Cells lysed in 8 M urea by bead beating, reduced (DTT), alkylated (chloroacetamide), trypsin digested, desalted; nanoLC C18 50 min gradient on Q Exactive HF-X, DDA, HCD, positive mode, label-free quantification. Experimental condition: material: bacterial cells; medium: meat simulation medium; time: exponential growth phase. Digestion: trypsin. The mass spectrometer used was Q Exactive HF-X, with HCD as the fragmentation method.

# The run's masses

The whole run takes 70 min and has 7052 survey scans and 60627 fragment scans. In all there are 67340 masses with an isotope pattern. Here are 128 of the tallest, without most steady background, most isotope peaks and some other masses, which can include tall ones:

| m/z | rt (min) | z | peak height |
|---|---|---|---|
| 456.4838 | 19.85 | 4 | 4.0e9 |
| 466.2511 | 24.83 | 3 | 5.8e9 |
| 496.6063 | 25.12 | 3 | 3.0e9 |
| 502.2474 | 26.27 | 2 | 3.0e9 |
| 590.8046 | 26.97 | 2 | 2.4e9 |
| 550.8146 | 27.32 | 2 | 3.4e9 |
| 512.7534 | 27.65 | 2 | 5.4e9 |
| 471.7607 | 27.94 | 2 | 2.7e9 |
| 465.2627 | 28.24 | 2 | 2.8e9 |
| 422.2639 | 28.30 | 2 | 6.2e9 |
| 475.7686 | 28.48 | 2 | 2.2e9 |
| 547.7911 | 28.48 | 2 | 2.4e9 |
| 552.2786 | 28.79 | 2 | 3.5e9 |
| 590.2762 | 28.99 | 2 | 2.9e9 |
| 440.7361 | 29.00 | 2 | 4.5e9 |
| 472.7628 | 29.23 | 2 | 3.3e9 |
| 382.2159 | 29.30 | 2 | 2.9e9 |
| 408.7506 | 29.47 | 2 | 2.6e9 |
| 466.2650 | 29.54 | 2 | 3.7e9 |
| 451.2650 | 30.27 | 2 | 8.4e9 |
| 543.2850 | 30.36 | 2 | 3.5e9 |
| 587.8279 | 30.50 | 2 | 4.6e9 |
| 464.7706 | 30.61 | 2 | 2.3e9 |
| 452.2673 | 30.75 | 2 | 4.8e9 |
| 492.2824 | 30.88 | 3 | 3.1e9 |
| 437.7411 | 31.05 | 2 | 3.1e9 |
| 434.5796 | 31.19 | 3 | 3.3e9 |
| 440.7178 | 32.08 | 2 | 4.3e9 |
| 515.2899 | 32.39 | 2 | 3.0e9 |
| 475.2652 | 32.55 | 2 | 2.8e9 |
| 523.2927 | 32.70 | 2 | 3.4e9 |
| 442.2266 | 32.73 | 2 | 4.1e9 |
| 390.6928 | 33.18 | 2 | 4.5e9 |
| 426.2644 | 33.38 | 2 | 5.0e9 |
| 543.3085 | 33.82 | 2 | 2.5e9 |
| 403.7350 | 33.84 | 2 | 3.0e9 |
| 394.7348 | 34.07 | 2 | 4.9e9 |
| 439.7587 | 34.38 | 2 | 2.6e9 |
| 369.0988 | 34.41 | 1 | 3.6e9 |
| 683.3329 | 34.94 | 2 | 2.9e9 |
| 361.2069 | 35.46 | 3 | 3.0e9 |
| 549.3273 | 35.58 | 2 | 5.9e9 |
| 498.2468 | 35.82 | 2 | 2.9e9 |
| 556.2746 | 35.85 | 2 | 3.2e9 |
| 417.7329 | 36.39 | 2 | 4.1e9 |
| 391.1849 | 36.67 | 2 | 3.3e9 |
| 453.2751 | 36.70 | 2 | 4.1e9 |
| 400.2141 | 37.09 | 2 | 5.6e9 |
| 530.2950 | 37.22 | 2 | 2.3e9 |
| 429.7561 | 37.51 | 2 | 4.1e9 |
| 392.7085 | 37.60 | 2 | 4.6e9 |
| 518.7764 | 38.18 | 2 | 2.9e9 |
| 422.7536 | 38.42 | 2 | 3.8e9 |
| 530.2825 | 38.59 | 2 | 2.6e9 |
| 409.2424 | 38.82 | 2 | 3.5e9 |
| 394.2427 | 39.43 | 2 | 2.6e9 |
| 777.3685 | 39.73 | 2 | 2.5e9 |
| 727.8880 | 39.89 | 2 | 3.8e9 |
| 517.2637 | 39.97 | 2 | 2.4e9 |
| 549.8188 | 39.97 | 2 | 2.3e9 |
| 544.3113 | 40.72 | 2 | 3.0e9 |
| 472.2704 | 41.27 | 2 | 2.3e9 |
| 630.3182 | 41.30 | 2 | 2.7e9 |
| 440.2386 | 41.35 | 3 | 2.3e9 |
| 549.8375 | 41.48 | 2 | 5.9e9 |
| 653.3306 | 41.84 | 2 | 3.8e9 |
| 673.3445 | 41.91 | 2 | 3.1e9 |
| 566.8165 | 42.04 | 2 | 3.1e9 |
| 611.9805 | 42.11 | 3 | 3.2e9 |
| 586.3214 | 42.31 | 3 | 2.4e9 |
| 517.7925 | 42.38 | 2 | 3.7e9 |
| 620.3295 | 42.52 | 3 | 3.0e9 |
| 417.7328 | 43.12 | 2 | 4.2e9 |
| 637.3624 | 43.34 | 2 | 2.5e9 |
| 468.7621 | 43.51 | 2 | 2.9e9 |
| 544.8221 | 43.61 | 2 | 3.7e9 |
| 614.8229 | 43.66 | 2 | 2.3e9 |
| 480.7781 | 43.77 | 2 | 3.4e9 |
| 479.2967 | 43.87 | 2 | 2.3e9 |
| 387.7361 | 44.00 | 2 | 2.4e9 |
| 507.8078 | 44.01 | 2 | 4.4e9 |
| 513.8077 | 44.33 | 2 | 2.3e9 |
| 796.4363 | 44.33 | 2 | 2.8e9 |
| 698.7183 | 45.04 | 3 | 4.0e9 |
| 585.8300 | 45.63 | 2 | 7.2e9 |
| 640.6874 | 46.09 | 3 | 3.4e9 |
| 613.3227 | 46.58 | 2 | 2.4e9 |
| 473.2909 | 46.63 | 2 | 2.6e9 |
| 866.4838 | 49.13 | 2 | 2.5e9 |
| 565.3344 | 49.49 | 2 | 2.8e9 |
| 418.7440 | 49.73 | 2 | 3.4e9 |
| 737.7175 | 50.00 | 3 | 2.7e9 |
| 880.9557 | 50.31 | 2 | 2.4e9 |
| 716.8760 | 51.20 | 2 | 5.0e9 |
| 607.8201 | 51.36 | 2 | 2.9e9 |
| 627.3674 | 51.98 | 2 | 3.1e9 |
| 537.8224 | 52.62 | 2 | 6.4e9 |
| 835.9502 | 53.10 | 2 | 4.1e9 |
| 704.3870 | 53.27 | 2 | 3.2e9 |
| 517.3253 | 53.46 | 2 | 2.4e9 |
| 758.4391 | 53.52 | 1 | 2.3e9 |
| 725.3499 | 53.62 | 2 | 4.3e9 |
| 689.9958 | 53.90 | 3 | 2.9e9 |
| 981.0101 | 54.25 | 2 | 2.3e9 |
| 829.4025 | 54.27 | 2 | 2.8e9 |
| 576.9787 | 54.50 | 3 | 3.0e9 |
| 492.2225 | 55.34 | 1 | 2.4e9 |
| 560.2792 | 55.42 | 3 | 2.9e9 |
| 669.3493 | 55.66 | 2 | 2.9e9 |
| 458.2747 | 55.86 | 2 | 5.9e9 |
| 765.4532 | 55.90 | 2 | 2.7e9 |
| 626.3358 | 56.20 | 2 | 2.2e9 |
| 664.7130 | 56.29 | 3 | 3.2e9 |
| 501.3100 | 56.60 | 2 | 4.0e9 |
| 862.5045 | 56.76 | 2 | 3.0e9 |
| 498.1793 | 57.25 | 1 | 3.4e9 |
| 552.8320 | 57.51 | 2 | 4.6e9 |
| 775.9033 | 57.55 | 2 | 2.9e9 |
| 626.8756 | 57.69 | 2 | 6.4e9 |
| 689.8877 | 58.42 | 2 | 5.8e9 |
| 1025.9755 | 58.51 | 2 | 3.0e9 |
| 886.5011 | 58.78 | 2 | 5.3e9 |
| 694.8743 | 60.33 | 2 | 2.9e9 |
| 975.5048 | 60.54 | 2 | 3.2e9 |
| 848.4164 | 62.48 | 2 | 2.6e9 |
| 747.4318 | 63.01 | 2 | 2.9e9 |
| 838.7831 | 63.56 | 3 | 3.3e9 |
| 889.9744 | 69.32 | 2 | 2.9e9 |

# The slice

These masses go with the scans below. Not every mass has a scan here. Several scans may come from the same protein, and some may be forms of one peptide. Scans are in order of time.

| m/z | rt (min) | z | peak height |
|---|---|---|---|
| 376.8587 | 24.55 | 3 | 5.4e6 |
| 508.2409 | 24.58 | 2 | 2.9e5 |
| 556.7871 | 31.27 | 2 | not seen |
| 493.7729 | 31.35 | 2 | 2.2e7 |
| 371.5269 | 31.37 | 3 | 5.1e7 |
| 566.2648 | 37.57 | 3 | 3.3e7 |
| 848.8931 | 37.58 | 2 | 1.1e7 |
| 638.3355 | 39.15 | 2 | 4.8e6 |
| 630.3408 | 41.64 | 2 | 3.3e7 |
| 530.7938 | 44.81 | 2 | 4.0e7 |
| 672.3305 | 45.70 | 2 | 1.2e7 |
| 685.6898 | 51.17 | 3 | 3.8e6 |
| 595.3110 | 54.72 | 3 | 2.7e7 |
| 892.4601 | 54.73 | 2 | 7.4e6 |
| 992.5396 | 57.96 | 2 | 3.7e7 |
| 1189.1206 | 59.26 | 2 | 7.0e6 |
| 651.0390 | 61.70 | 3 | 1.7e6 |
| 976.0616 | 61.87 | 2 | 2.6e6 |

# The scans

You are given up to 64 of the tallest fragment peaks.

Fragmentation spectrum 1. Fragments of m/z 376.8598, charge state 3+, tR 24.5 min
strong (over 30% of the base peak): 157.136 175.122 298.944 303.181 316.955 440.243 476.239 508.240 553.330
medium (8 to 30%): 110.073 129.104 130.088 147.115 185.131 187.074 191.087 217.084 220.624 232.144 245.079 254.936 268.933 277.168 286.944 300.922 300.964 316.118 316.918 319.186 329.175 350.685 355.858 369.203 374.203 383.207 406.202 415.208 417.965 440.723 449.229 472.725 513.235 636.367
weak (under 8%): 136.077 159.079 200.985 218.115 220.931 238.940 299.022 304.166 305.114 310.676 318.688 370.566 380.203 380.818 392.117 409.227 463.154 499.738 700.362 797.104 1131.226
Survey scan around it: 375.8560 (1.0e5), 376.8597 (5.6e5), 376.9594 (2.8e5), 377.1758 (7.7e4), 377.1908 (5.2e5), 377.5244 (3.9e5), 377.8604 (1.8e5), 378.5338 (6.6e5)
Proposed sequence: LADEM[Oxidation]IHQR
Match confidence: near certain, 99%
Peak assignments: y3+ at 440.243, y4+ at 553.330, y8-CH4SO++ at 476.239, a2+ at 157.136, y8++ at 508.240, y2+ at 303.181, y1+ at 175.122, imm(H) at 110.073, y7++ at 472.725, y7-CH4SO++ at 440.723, y3++ at 220.624, b2+ at 185.131, y5++ at 350.685, y6-H2O++ at 406.202, y5-CH4SO+ at 636.367, int. ADE at 316.118, y4++ at 277.168, y6++ at 415.208, y6-CH4SO++ at 383.207, int. ADEM[Oxidation] at 463.154, y5-CH4SO++ at 318.688, int. DEM[Oxidation] at 392.117, y5+ at 700.362

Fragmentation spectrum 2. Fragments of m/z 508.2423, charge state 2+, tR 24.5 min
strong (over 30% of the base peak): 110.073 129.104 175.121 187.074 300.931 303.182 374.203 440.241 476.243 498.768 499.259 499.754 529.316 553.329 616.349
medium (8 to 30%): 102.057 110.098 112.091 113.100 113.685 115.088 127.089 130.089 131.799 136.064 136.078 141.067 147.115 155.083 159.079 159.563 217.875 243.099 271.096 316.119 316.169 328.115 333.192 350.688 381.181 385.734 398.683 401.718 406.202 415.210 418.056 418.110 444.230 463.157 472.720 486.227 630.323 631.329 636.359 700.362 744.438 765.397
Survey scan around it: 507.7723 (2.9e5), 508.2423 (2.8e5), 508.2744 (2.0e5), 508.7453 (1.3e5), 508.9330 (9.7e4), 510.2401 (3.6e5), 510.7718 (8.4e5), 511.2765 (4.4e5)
Against scan 1, the neutral mass is about 113.09 Da lighter. The two peak together, so the shorter may have broken off the longer in the ion source. Recurring here: that scan's y1+, y2+, y3+, y4+, y5+, y5++, y6++ and y7++.
Proposed sequence: ADEM[Oxidation]IHQR
Match confidence: near certain, 99%
Peak assignments: parent-CH4SO++ at 476.243, y1+ at 175.121, y3+ at 440.241, y2+ at 303.182, b2+ at 187.074, imm(H) at 110.073, y4+ at 553.329, y7++ at 472.720, imm(E) at 102.057, y6++ at 415.210, y6-H2O++ at 406.202, b3+ at 316.119, y5+ at 700.362, y5++ at 350.688, a2+ at 159.079, b4+ at 463.157

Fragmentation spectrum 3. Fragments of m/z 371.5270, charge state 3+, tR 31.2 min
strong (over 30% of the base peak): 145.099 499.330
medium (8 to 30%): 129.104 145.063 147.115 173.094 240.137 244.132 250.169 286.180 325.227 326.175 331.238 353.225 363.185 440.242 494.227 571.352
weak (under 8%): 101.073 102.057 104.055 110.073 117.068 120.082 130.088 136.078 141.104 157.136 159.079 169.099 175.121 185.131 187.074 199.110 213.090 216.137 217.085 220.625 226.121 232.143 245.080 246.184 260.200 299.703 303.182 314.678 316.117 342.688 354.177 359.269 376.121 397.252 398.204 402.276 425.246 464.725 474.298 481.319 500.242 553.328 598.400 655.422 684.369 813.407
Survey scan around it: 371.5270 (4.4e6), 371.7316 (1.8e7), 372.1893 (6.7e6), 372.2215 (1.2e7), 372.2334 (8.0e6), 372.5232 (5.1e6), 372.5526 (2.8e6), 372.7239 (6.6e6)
Compared with scan 1, this peptide measures about 16.00 Da lighter. The peaks in common include scan 1's b2+, y1+, y2+, y3+, y3++ and y4+. Shifted by that mass, divided by the ion's charge: scan 1's y5+ to 684.369, y5++ to 342.688, y7++ to 464.725, y8++ to 500.242.
Proposed sequence: LADEMIHQR
Match confidence: very likely, 90%
Peak assignments: y3+ at 440.242, y4+ at 553.328, y1+ at 175.121, imm(M) at 104.055, a2+ at 157.136, y5+ at 684.369, imm(Q) at 101.073, y2+ at 303.182, y7++ at 464.725, y8++ at 500.242, y6-H2O++ at 398.204, imm(H) at 110.073, b2+ at 185.131, y5++ at 342.688, y3++ at 220.625, imm(E) at 102.057, y6+ at 813.407
Probably mixed in: SGVPAAIK (2+), giving b2+ at 145.063, y1+ at 147.115, b3+ at 244.132, y2+ at 260.200, y3+ at 331.238, y4+ at 402.276, y5+ at 499.330, y6+ at 598.400, y7+ at 655.422

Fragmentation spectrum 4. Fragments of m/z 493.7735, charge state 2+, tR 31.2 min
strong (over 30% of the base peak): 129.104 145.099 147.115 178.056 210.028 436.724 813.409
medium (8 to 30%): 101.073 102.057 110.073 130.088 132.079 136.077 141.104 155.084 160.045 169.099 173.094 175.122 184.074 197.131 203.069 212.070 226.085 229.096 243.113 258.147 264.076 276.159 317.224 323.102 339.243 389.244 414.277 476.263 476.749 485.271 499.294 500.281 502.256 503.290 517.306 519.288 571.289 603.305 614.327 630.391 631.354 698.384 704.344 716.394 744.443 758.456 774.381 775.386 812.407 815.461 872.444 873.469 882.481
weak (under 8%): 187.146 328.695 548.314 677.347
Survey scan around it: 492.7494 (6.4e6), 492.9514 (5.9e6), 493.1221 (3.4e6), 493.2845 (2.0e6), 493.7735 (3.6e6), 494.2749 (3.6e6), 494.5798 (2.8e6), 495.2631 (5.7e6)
Proposed sequence: NNQIQLEK
Match confidence: near certain, 99%
Peak assignments: y1-H2O+ at 129.104, y1+ at 147.115, y1-NH3+ at 130.088, y5+ at 630.391, y2+ at 276.159, imm(Q) at 101.073, y4+ at 517.306, y2-H2O+ at 258.147, y3+ at 389.244, b2-NH3+ at 212.070, y4-NH3+ at 500.281, imm(E) at 102.057, b2+ at 229.096, y6+ at 758.456, y4-H2O+ at 499.294

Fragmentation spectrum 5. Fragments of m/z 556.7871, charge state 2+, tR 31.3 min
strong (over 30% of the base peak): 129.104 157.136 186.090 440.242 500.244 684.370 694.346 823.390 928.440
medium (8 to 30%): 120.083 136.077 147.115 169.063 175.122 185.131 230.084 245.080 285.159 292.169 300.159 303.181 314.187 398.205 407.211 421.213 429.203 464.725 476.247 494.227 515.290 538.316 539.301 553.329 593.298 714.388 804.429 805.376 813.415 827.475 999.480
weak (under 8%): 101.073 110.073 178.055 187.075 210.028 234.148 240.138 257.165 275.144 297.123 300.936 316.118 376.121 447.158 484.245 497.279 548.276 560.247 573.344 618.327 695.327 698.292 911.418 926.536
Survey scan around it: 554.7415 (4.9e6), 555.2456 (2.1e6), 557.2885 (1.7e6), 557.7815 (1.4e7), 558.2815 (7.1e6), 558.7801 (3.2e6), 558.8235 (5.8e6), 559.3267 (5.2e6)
The same neutral mass as scan 3, in a different charge state and at about the same time. The peaks in common include that scan's y1+, y2+, y3+, y4+, y5+, y6+, y7++ and y8++.
Proposed sequence: LADEMIHQR
Match confidence: near certain, 99%
Peak assignments: y7+ at 928.440, y3+ at 440.242, a2+ at 157.136, y8++ at 500.244, y5+ at 684.370, y4+ at 553.329, b2+ at 185.131, y8+ at 999.480, b3+ at 300.159, y7++ at 464.725, y1+ at 175.122, y2+ at 303.181, y6+ at 813.415, int. DE at 245.080, y6-H2O++ at 398.205, b4+ at 429.203, y6++ at 407.211, imm(H) at 110.073, int. AD at 187.075, b5+ at 560.247, int. DEM at 376.121, imm(Q) at 101.073, y7-NH3+ at 911.418, int. ADE at 316.118, int. ADEM at 447.158, parent-NH3++ at 548.276

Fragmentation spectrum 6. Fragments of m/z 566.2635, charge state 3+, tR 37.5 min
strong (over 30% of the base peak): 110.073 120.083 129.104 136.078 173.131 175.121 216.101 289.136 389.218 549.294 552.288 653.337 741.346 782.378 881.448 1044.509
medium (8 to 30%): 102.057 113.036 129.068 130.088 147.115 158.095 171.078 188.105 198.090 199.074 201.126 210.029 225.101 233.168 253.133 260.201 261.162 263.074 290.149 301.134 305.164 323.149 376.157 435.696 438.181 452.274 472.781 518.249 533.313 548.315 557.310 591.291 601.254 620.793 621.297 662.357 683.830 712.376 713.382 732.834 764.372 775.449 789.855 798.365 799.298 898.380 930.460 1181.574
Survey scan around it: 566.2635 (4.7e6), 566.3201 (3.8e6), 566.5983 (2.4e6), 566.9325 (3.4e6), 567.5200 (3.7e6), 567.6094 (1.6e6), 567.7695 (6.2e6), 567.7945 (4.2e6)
Proposed sequence: TNDGQHYVETYVDR
Match confidence: near certain, 99%
Peak assignments: y1+ at 175.121, imm(Y) at 136.078, y6+ at 782.378, imm(H) at 110.073, y5+ at 653.337, y7+ at 881.448, y4+ at 552.288, y12++ at 741.346, y3+ at 389.218, y8+ at 1044.509, b2+ at 216.101, y9++ at 591.291, y11++ at 683.830, y13++ at 798.365, y2+ at 290.149, y13-NH3++ at 789.855, b2-NH3+ at 199.074, y6-H2O+ at 764.372, y12-NH3++ at 732.834, imm(E) at 102.057, int. DGQH at 438.181, y9+ at 1181.574, a2+ at 188.105, b2-H2O+ at 198.090, int. HY at 301.134, b8-NH3+ at 898.380, y1-NH3+ at 158.095, int. GQH at 323.149

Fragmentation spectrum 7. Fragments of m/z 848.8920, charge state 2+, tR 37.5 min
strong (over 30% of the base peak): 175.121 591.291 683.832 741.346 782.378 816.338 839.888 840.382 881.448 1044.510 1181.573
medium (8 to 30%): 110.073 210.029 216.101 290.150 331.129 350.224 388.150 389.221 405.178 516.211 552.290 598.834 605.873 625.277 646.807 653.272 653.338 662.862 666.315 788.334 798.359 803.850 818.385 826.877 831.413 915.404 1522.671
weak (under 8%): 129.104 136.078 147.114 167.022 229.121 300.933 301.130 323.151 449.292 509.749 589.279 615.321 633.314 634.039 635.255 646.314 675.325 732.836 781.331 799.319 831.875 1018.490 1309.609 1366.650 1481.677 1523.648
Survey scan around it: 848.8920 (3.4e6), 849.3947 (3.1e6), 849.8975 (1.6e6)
The same neutral mass as scan 6, at another charge and at about the same time. Shared peaks include scan 6's y5+, y6+, y7+, y8+, y9+, y9++, y11++ and y12++.
Proposed sequence: TNDGQHYVETYVDR
Match confidence: near certain, 99%
Peak assignments: y8+ at 1044.510, y7+ at 881.448, parent-NH3++ at 840.382, y11++ at 683.832, y9+ at 1181.573, y1+ at 175.121, y6+ at 782.378, y9++ at 591.291, parent-H2O++ at 839.888, y12++ at 741.346, b7+ at 816.338, b6+ at 653.272, a6+ at 625.277, b8+ at 915.404, y5+ at 653.338, b2+ at 216.101, b5+ at 516.211, y4+ at 552.290, imm(H) at 110.073, b3+ at 331.129, y2+ at 290.150, b13+ at 1522.671, b4+ at 388.150, y3+ at 389.221, y10-NH3++ at 646.807, y12+ at 1481.677, b6-H2O+ at 635.255, int. GQH at 323.151, y11+ at 1366.650, y10-H2O++ at 646.314, int. VE at 229.121, y12-NH3++ at 732.836, imm(Y) at 136.078

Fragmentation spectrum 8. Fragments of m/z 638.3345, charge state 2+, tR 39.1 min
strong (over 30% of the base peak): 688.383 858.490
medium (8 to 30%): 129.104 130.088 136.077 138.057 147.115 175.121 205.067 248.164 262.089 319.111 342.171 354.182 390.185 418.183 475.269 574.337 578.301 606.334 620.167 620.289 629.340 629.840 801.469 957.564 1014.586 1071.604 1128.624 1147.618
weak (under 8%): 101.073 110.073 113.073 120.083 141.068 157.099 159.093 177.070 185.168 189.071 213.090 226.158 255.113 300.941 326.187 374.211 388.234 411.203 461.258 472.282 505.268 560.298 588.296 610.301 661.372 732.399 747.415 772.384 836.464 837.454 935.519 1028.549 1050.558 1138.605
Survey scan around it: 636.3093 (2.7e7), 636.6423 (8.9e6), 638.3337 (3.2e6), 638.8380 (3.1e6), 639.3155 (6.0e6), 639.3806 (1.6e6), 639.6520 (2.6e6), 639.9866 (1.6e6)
Proposed sequence: M[Oxidation]GGGVGINVSNVR
Match confidence: near certain, 99%
Peak assignments: y8+ at 858.490, y6+ at 688.383, a5+ at 390.185, int. GV-CO at 129.104, b2+ at 205.067, b4+ at 319.111, y4+ at 475.269, y10+ at 1014.586, y7+ at 801.469, b5+ at 418.183, y5+ at 574.337, b5-CH4SO+ at 354.182, y9+ at 957.564, y11+ at 1071.604, y1+ at 175.121, y12+ at 1128.624, b3+ at 262.089, parent-CH4SO++ at 606.334, int. GV at 157.099, a2+ at 177.070, b6-CH4SO+ at 411.203, b2-CH4SO+ at 141.068, b4-CH4SO+ at 255.113, y3+ at 388.234
Probably mixed in: KPDVFAIQETK (2+), giving y1+ at 147.115, b2+ at 226.158, y2+ at 248.164, y4+ at 505.268, y7+ at 836.464, b9+ at 1028.549, y9+ at 1050.558, y10+ at 1147.618

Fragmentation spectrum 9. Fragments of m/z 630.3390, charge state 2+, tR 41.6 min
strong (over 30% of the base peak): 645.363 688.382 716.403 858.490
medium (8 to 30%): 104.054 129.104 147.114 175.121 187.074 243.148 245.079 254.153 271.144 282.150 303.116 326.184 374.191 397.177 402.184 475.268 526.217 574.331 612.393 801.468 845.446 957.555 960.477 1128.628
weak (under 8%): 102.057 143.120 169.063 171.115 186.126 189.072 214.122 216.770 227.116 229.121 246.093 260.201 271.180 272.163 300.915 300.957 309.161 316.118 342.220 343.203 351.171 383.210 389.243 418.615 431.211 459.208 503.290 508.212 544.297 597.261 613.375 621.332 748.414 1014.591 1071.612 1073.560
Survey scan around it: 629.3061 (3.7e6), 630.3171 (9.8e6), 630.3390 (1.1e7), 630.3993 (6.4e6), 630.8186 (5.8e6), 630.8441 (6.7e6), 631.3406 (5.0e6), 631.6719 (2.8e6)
Relative to scan 8, this peptide measures about 15.99 Da lighter. Recurring here: that scan's y4+, y6+, y7+, y8+, y9+, y10+, y11+ and y12+. Shifted by that mass: scan 8's b2+ to 189.072, b3+ to 246.093, b4+ to 303.116, b5+ to 402.184.
Proposed sequence: MGGGVGINVSNVR
Match confidence: near certain, 99%
Peak assignments: y8+ at 858.490, y6+ at 688.382, a5+ at 374.191, y1+ at 175.121, y4+ at 475.268, b4+ at 303.116, int. GGGV at 271.144, imm(M) at 104.054, y7+ at 801.468, y12+ at 1128.628, y9+ at 957.555, b5+ at 402.184, y11+ at 1071.612, parent-H2O++ at 621.332, b2+ at 189.072, int. GI-CO at 143.120, b3+ at 246.093, int. NV-CO at 186.126, y10+ at 1014.591, int. NV at 214.122, a6+ at 431.211, int. GI at 171.115, b6+ at 459.208
Probably mixed in: EGLDEAAANELK (2+), giving y1+ at 147.114, b2+ at 187.074, y2+ at 260.201, y3+ at 389.243, y4+ at 503.290, y5+ at 574.331, y6+ at 645.363, y7+ at 716.403, y8+ at 845.446, y9+ at 960.477, y10+ at 1073.560

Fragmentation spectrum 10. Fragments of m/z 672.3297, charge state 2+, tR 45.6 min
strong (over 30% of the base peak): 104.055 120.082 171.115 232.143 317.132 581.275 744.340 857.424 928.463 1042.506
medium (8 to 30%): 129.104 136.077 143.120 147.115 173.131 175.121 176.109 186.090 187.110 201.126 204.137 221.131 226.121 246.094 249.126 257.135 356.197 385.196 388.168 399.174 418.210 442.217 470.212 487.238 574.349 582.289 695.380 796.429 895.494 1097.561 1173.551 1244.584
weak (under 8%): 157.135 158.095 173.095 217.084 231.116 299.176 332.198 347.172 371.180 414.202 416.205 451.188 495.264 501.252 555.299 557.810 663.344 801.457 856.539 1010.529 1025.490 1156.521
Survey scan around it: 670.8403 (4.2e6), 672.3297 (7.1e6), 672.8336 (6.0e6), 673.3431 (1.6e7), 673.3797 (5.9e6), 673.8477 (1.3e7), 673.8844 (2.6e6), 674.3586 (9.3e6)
Proposed sequence: VAMNALYYADGR
Match confidence: very likely, 90%
Peak assignments: y6+ at 744.340, y7+ at 857.424, y2+ at 232.143, y9+ at 1042.506, y5+ at 581.275, b2+ at 171.115, y8+ at 928.463, imm(M) at 104.055, int. AMN at 317.132, a2+ at 143.120, y10+ at 1173.551, int. MN at 246.094, y4+ at 418.210, int. AMNA at 388.168, y1+ at 175.121, b5+ at 487.238, int. NA at 186.090, b5-NH3+ at 470.212, y11+ at 1244.584, imm(Y) at 136.077, b4-NH3+ at 399.174, y3+ at 347.172, int. NAL at 299.176, y1-NH3+ at 158.095, y10-NH3+ at 1156.521, y9-NH3+ at 1025.490, b4+ at 416.205

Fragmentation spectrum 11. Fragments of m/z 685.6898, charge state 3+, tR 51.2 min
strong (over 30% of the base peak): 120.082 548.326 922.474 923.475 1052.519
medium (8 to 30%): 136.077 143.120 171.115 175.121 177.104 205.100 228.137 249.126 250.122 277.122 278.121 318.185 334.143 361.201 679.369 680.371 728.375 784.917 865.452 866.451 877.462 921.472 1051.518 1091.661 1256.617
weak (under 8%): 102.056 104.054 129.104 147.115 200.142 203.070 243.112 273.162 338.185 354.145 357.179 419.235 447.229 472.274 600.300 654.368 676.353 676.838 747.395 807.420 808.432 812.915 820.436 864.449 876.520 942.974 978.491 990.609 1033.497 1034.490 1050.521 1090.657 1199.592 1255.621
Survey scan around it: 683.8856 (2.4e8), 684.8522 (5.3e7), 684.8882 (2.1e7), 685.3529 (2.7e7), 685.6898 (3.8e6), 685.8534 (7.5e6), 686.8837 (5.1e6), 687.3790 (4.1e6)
Proposed sequence: VAMNALYYADGREELALR
Match confidence: very likely, 90%
Peak assignments: y1+ at 175.121, b2+ at 171.115, a2+ at 143.120, y12++ at 728.375, imm(Y) at 136.077, y15++ at 877.462, y13++ at 784.917, y16++ at 942.974, y17++ at 978.491, y14++ at 820.436, imm(E) at 102.056, y8++ at 472.274, imm(M) at 104.054
Probably mixed in: LGFEGGQMPLYR (2+), giving b3+ at 318.185, y2+ at 338.185, b4+ at 447.229, y4+ at 548.326, y5+ at 679.369, y7+ at 864.449, y8+ at 921.472, y9+ at 1050.521

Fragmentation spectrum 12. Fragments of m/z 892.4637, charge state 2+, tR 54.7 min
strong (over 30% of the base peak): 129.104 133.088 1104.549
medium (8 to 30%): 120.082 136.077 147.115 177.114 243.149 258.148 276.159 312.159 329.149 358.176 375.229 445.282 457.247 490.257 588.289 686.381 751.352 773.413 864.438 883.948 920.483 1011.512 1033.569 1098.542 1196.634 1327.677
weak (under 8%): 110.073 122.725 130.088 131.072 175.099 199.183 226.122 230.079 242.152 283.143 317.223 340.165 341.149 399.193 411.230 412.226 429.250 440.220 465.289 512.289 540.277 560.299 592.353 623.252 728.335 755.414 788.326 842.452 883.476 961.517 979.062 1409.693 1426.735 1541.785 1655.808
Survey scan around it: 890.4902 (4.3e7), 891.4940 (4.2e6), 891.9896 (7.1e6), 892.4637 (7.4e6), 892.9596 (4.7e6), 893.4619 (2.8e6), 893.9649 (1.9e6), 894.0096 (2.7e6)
Proposed sequence: KNDVMYLFSPVDVEK
Match confidence: near certain, 99%
Peak assignments: y1-H2O+ at 129.104, y8+ at 920.483, y6+ at 686.381, y10+ at 1196.634, y11+ at 1327.677, y7+ at 773.413, y9+ at 1033.569, y1+ at 147.115, b7+ at 864.438, y2+ at 276.159, b3+ at 358.176, y3+ at 375.229, y4+ at 490.257, b9+ at 1098.542, b4+ at 457.247, b6+ at 751.352, b8+ at 1011.512, b5+ at 588.289, int. PVD at 312.159, y2-H2O+ at 258.148, imm(Y) at 136.077, int. NDV at 329.149, parent-NH3++ at 883.948, imm(F) at 120.082, b2+ at 243.149, y1-NH3+ at 130.088, b4-NH3+ at 440.220, a4+ at 429.250, y14+ at 1655.808, b12+ at 1409.693, y13+ at 1541.785, y12+ at 1426.735, b3-H2O+ at 340.165, int. SPVD at 399.193, b2-NH3+ at 226.122, b3-NH3+ at 341.149, int. ND at 230.079, int. PVDV at 411.230, int. PVDVE at 540.277

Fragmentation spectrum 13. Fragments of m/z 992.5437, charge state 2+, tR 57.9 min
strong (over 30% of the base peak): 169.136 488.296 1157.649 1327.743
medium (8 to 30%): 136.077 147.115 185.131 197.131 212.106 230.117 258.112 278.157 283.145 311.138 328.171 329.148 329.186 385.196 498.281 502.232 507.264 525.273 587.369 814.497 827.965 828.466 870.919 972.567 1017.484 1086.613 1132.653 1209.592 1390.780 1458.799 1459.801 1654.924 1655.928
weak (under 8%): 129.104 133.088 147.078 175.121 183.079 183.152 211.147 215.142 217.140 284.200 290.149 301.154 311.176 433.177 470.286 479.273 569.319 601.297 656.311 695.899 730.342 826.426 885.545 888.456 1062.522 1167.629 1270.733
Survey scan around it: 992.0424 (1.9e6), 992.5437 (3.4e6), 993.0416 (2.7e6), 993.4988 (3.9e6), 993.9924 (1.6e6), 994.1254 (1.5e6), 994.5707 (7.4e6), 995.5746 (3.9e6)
Proposed sequence: EAGAPVMGIANSAGGIVPIMK via the M+1 peak
Match confidence: near certain, 99%
Peak assignments: y4+ at 488.296, y12+ at 1157.649, int. PV-CO at 169.136, y17++ M+1 at 828.466, y17++ at 827.965, y2+ at 278.157, int. PV at 197.131, b3+ at 258.112, y15+ M+1 at 1459.801, y11+ at 1086.613, b4+ at 329.148, y15+ at 1458.799, y5+ at 587.369, b6-H2O+ at 507.264, y17+ M+1 at 1655.928, y8+ at 814.497, int. PVM at 328.171, int. PVMG at 385.196, y17+ at 1654.924, int. PVMGI at 498.281, a3+ at 230.117, b4-H2O+ at 311.138, y10+ at 972.567, y1+ at 147.115, b6+ at 525.273, int. IA at 185.131, a4+ at 301.154, y4-H2O+ at 470.286, b9+ at 826.426, y13+ at 1270.733, b7+ at 656.311, int. PI at 211.147, int. PVMGIA at 569.319, y1-H2O+ at 129.104, b2-H2O+ at 183.079, int. PI-CO at 183.152

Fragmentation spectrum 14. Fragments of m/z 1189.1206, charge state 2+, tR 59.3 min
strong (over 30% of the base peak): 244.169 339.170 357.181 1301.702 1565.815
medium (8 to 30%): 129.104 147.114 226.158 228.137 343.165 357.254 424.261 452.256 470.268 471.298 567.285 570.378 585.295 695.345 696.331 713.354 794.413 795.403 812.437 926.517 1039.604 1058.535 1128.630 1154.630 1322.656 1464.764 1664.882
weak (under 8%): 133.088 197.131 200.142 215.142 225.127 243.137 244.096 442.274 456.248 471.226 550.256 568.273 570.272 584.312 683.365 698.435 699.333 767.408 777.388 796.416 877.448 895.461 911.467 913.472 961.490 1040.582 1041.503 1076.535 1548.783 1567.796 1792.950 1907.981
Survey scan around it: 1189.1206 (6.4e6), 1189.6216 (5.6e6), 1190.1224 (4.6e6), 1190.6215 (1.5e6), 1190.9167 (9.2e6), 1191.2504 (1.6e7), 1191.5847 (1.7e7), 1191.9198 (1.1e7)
Proposed sequence: ELNLDQVTYFDLNNQVNIPK
Match confidence: near certain, 99%
Peak assignments: y2+ at 244.169, y13+ at 1565.815, b3+ at 357.181, y11+ at 1301.702, b3-H2O+ at 339.170, y12+ at 1464.764, y10+ at 1154.630, y4+ at 471.298, int. LN at 228.137, b5-H2O+ at 567.285, b4-H2O+ at 452.256, y8+ at 926.517, b5+ at 585.295, b7-NH3+ at 795.403, b9-H2O+ at 1058.535, int. NLD at 343.165, y14+ at 1664.882, y9+ at 1039.604, b6+ at 713.354, y2-H2O+ at 226.158, b7-H2O+ at 794.413, int. VNIP at 424.261, b4+ at 470.268, y1-H2O+ at 129.104, y3+ at 357.254, y1+ at 147.114, b6-H2O+ at 695.345, b6-NH3+ at 696.331, b8-H2O+ at 895.461, int. LN-CO at 200.142, b2+ at 243.137, int. NLDQ at 471.226, b8+ at 913.472, b2-H2O+ at 225.127, a4+ at 442.274, a2+ at 215.142, y15+ at 1792.950, int. LNLD at 456.248, b5-NH3+ at 568.273, y13-NH3+ at 1548.783, y6+ at 698.435, int. DQ at 244.096, b9+ at 1076.535, y16+ at 1907.981

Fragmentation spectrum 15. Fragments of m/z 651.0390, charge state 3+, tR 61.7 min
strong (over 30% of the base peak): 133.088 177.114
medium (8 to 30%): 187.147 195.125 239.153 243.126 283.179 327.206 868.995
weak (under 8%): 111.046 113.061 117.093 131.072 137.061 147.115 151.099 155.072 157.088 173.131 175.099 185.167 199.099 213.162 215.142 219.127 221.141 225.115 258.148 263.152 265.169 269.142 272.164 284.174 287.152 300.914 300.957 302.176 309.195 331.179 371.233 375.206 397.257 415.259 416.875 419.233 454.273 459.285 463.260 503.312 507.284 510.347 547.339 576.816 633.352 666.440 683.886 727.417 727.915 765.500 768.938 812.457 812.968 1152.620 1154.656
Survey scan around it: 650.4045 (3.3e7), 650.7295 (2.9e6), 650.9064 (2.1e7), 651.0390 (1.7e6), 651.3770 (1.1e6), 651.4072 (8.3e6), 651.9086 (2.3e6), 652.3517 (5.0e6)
Proposed sequence: TLSLGLTIPDKFYDLVR
Match confidence: very likely, 90%
Peak assignments: a2+ at 187.147, y15++ at 868.995, y9+ at 1152.620, b4+ at 415.259, b2+ at 215.142, y9++ at 576.816, y13++ at 768.938, b5-H2O+ at 454.273, y11++ at 683.886, y10++ at 633.352, b4-H2O+ at 397.257, b3+ at 302.176

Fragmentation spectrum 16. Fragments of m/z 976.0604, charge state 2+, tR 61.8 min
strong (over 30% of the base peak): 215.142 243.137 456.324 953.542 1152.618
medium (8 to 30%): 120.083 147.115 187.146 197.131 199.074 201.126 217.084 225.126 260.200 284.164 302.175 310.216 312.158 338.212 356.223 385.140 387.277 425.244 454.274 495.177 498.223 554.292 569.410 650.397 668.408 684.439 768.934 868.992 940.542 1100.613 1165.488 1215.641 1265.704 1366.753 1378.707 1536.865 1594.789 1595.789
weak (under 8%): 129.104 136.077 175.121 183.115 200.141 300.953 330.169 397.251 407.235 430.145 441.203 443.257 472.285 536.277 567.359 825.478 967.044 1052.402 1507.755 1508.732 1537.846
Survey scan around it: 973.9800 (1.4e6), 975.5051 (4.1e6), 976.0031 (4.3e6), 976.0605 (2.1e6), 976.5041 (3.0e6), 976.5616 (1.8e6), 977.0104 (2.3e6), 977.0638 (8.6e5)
The same neutral mass as scan 15, in a different charge state and at about the same time. Recurring here: scan 15's b2+, b3+, y9+, y13++ and y15++.
Proposed sequence: TLSLGLTIPDKFYDLVR
Match confidence: near certain, 99%
Peak assignments: y9+ at 1152.618, b2+ at 215.142, y11+ at 1366.753, b7-H2O+ at 668.408, y10+ at 1265.704, y3+ at 387.277, a2+ at 187.146, b3+ at 302.175, b2-H2O+ at 197.131, y13+ at 1536.865, b5-H2O+ at 454.274, y7+ at 940.542, b3-H2O+ at 284.164, y15++ at 868.992, imm(F) at 120.083, y13++ at 768.934, b5+ at 472.285, imm(Y) at 136.077, b4-H2O+ at 397.251, b6-H2O+ at 567.359, y1+ at 175.121, y14++ at 825.478
Probably mixed in: ELLSEYDFPGDDIPVLK (2+), giving y1+ at 147.115, b2+ at 243.137, y2+ at 260.200, b3+ at 356.223, b4+ at 443.257, y4+ at 456.324, y5+ at 569.410, y6+ at 684.439, y9+ at 953.542, y10+ at 1100.613, y11+ at 1215.641, y12+ at 1378.707, y13+ at 1507.755, y14+ at 1594.789

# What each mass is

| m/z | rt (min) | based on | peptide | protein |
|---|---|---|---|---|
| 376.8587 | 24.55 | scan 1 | LADEM[Oxidation]IHQR | nrdE |
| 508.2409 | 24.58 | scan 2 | ADEM[Oxidation]IHQR | nrdE |
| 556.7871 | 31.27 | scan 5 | LADEMIHQR | nrdE |
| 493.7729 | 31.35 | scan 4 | NNQIQLEK | nrdE |
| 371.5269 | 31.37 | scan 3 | LADEMIHQR | nrdE |
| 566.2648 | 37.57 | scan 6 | TNDGQHYVETYVDR | nrdE |
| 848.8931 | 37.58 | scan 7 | TNDGQHYVETYVDR | nrdE |
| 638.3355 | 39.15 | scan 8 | M[Oxidation]GGGVGINVSNVR | nrdE |
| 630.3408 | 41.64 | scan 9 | MGGGVGINVSNVR | nrdE |
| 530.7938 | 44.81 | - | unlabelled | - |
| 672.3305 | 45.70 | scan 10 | VAMNALYYADGR | nrdE |
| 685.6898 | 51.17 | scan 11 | VAMNALYYADGREELALR | nrdE |
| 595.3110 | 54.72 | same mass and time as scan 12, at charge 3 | KNDVMYLFSPVDVEK | nrdE |
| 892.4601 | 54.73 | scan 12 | KNDVMYLFSPVDVEK | nrdE |
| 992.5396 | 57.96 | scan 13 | EAGAPVMGIANSAGGIVPIMK via the M+1 peak | nrdE |
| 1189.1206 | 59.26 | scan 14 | ELNLDQVTYFDLNNQVNIPK | nrdE |
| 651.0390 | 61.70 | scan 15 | TLSLGLTIPDKFYDLVR | nrdE |
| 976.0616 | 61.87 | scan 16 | TLSLGLTIPDKFYDLVR | nrdE |

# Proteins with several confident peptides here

- Scans 1, 2, 3, 4, 5, 6, 7, 8, 9, 10, 11, 12, 13, 14, 15 and 16: 11 peptides of Ribonucleoside-diphosphate reductase (nrdE, A0AB35FZK5). These scans cover residues 5-32, 112-152, 199-232 and 281-312 of its 723 residues.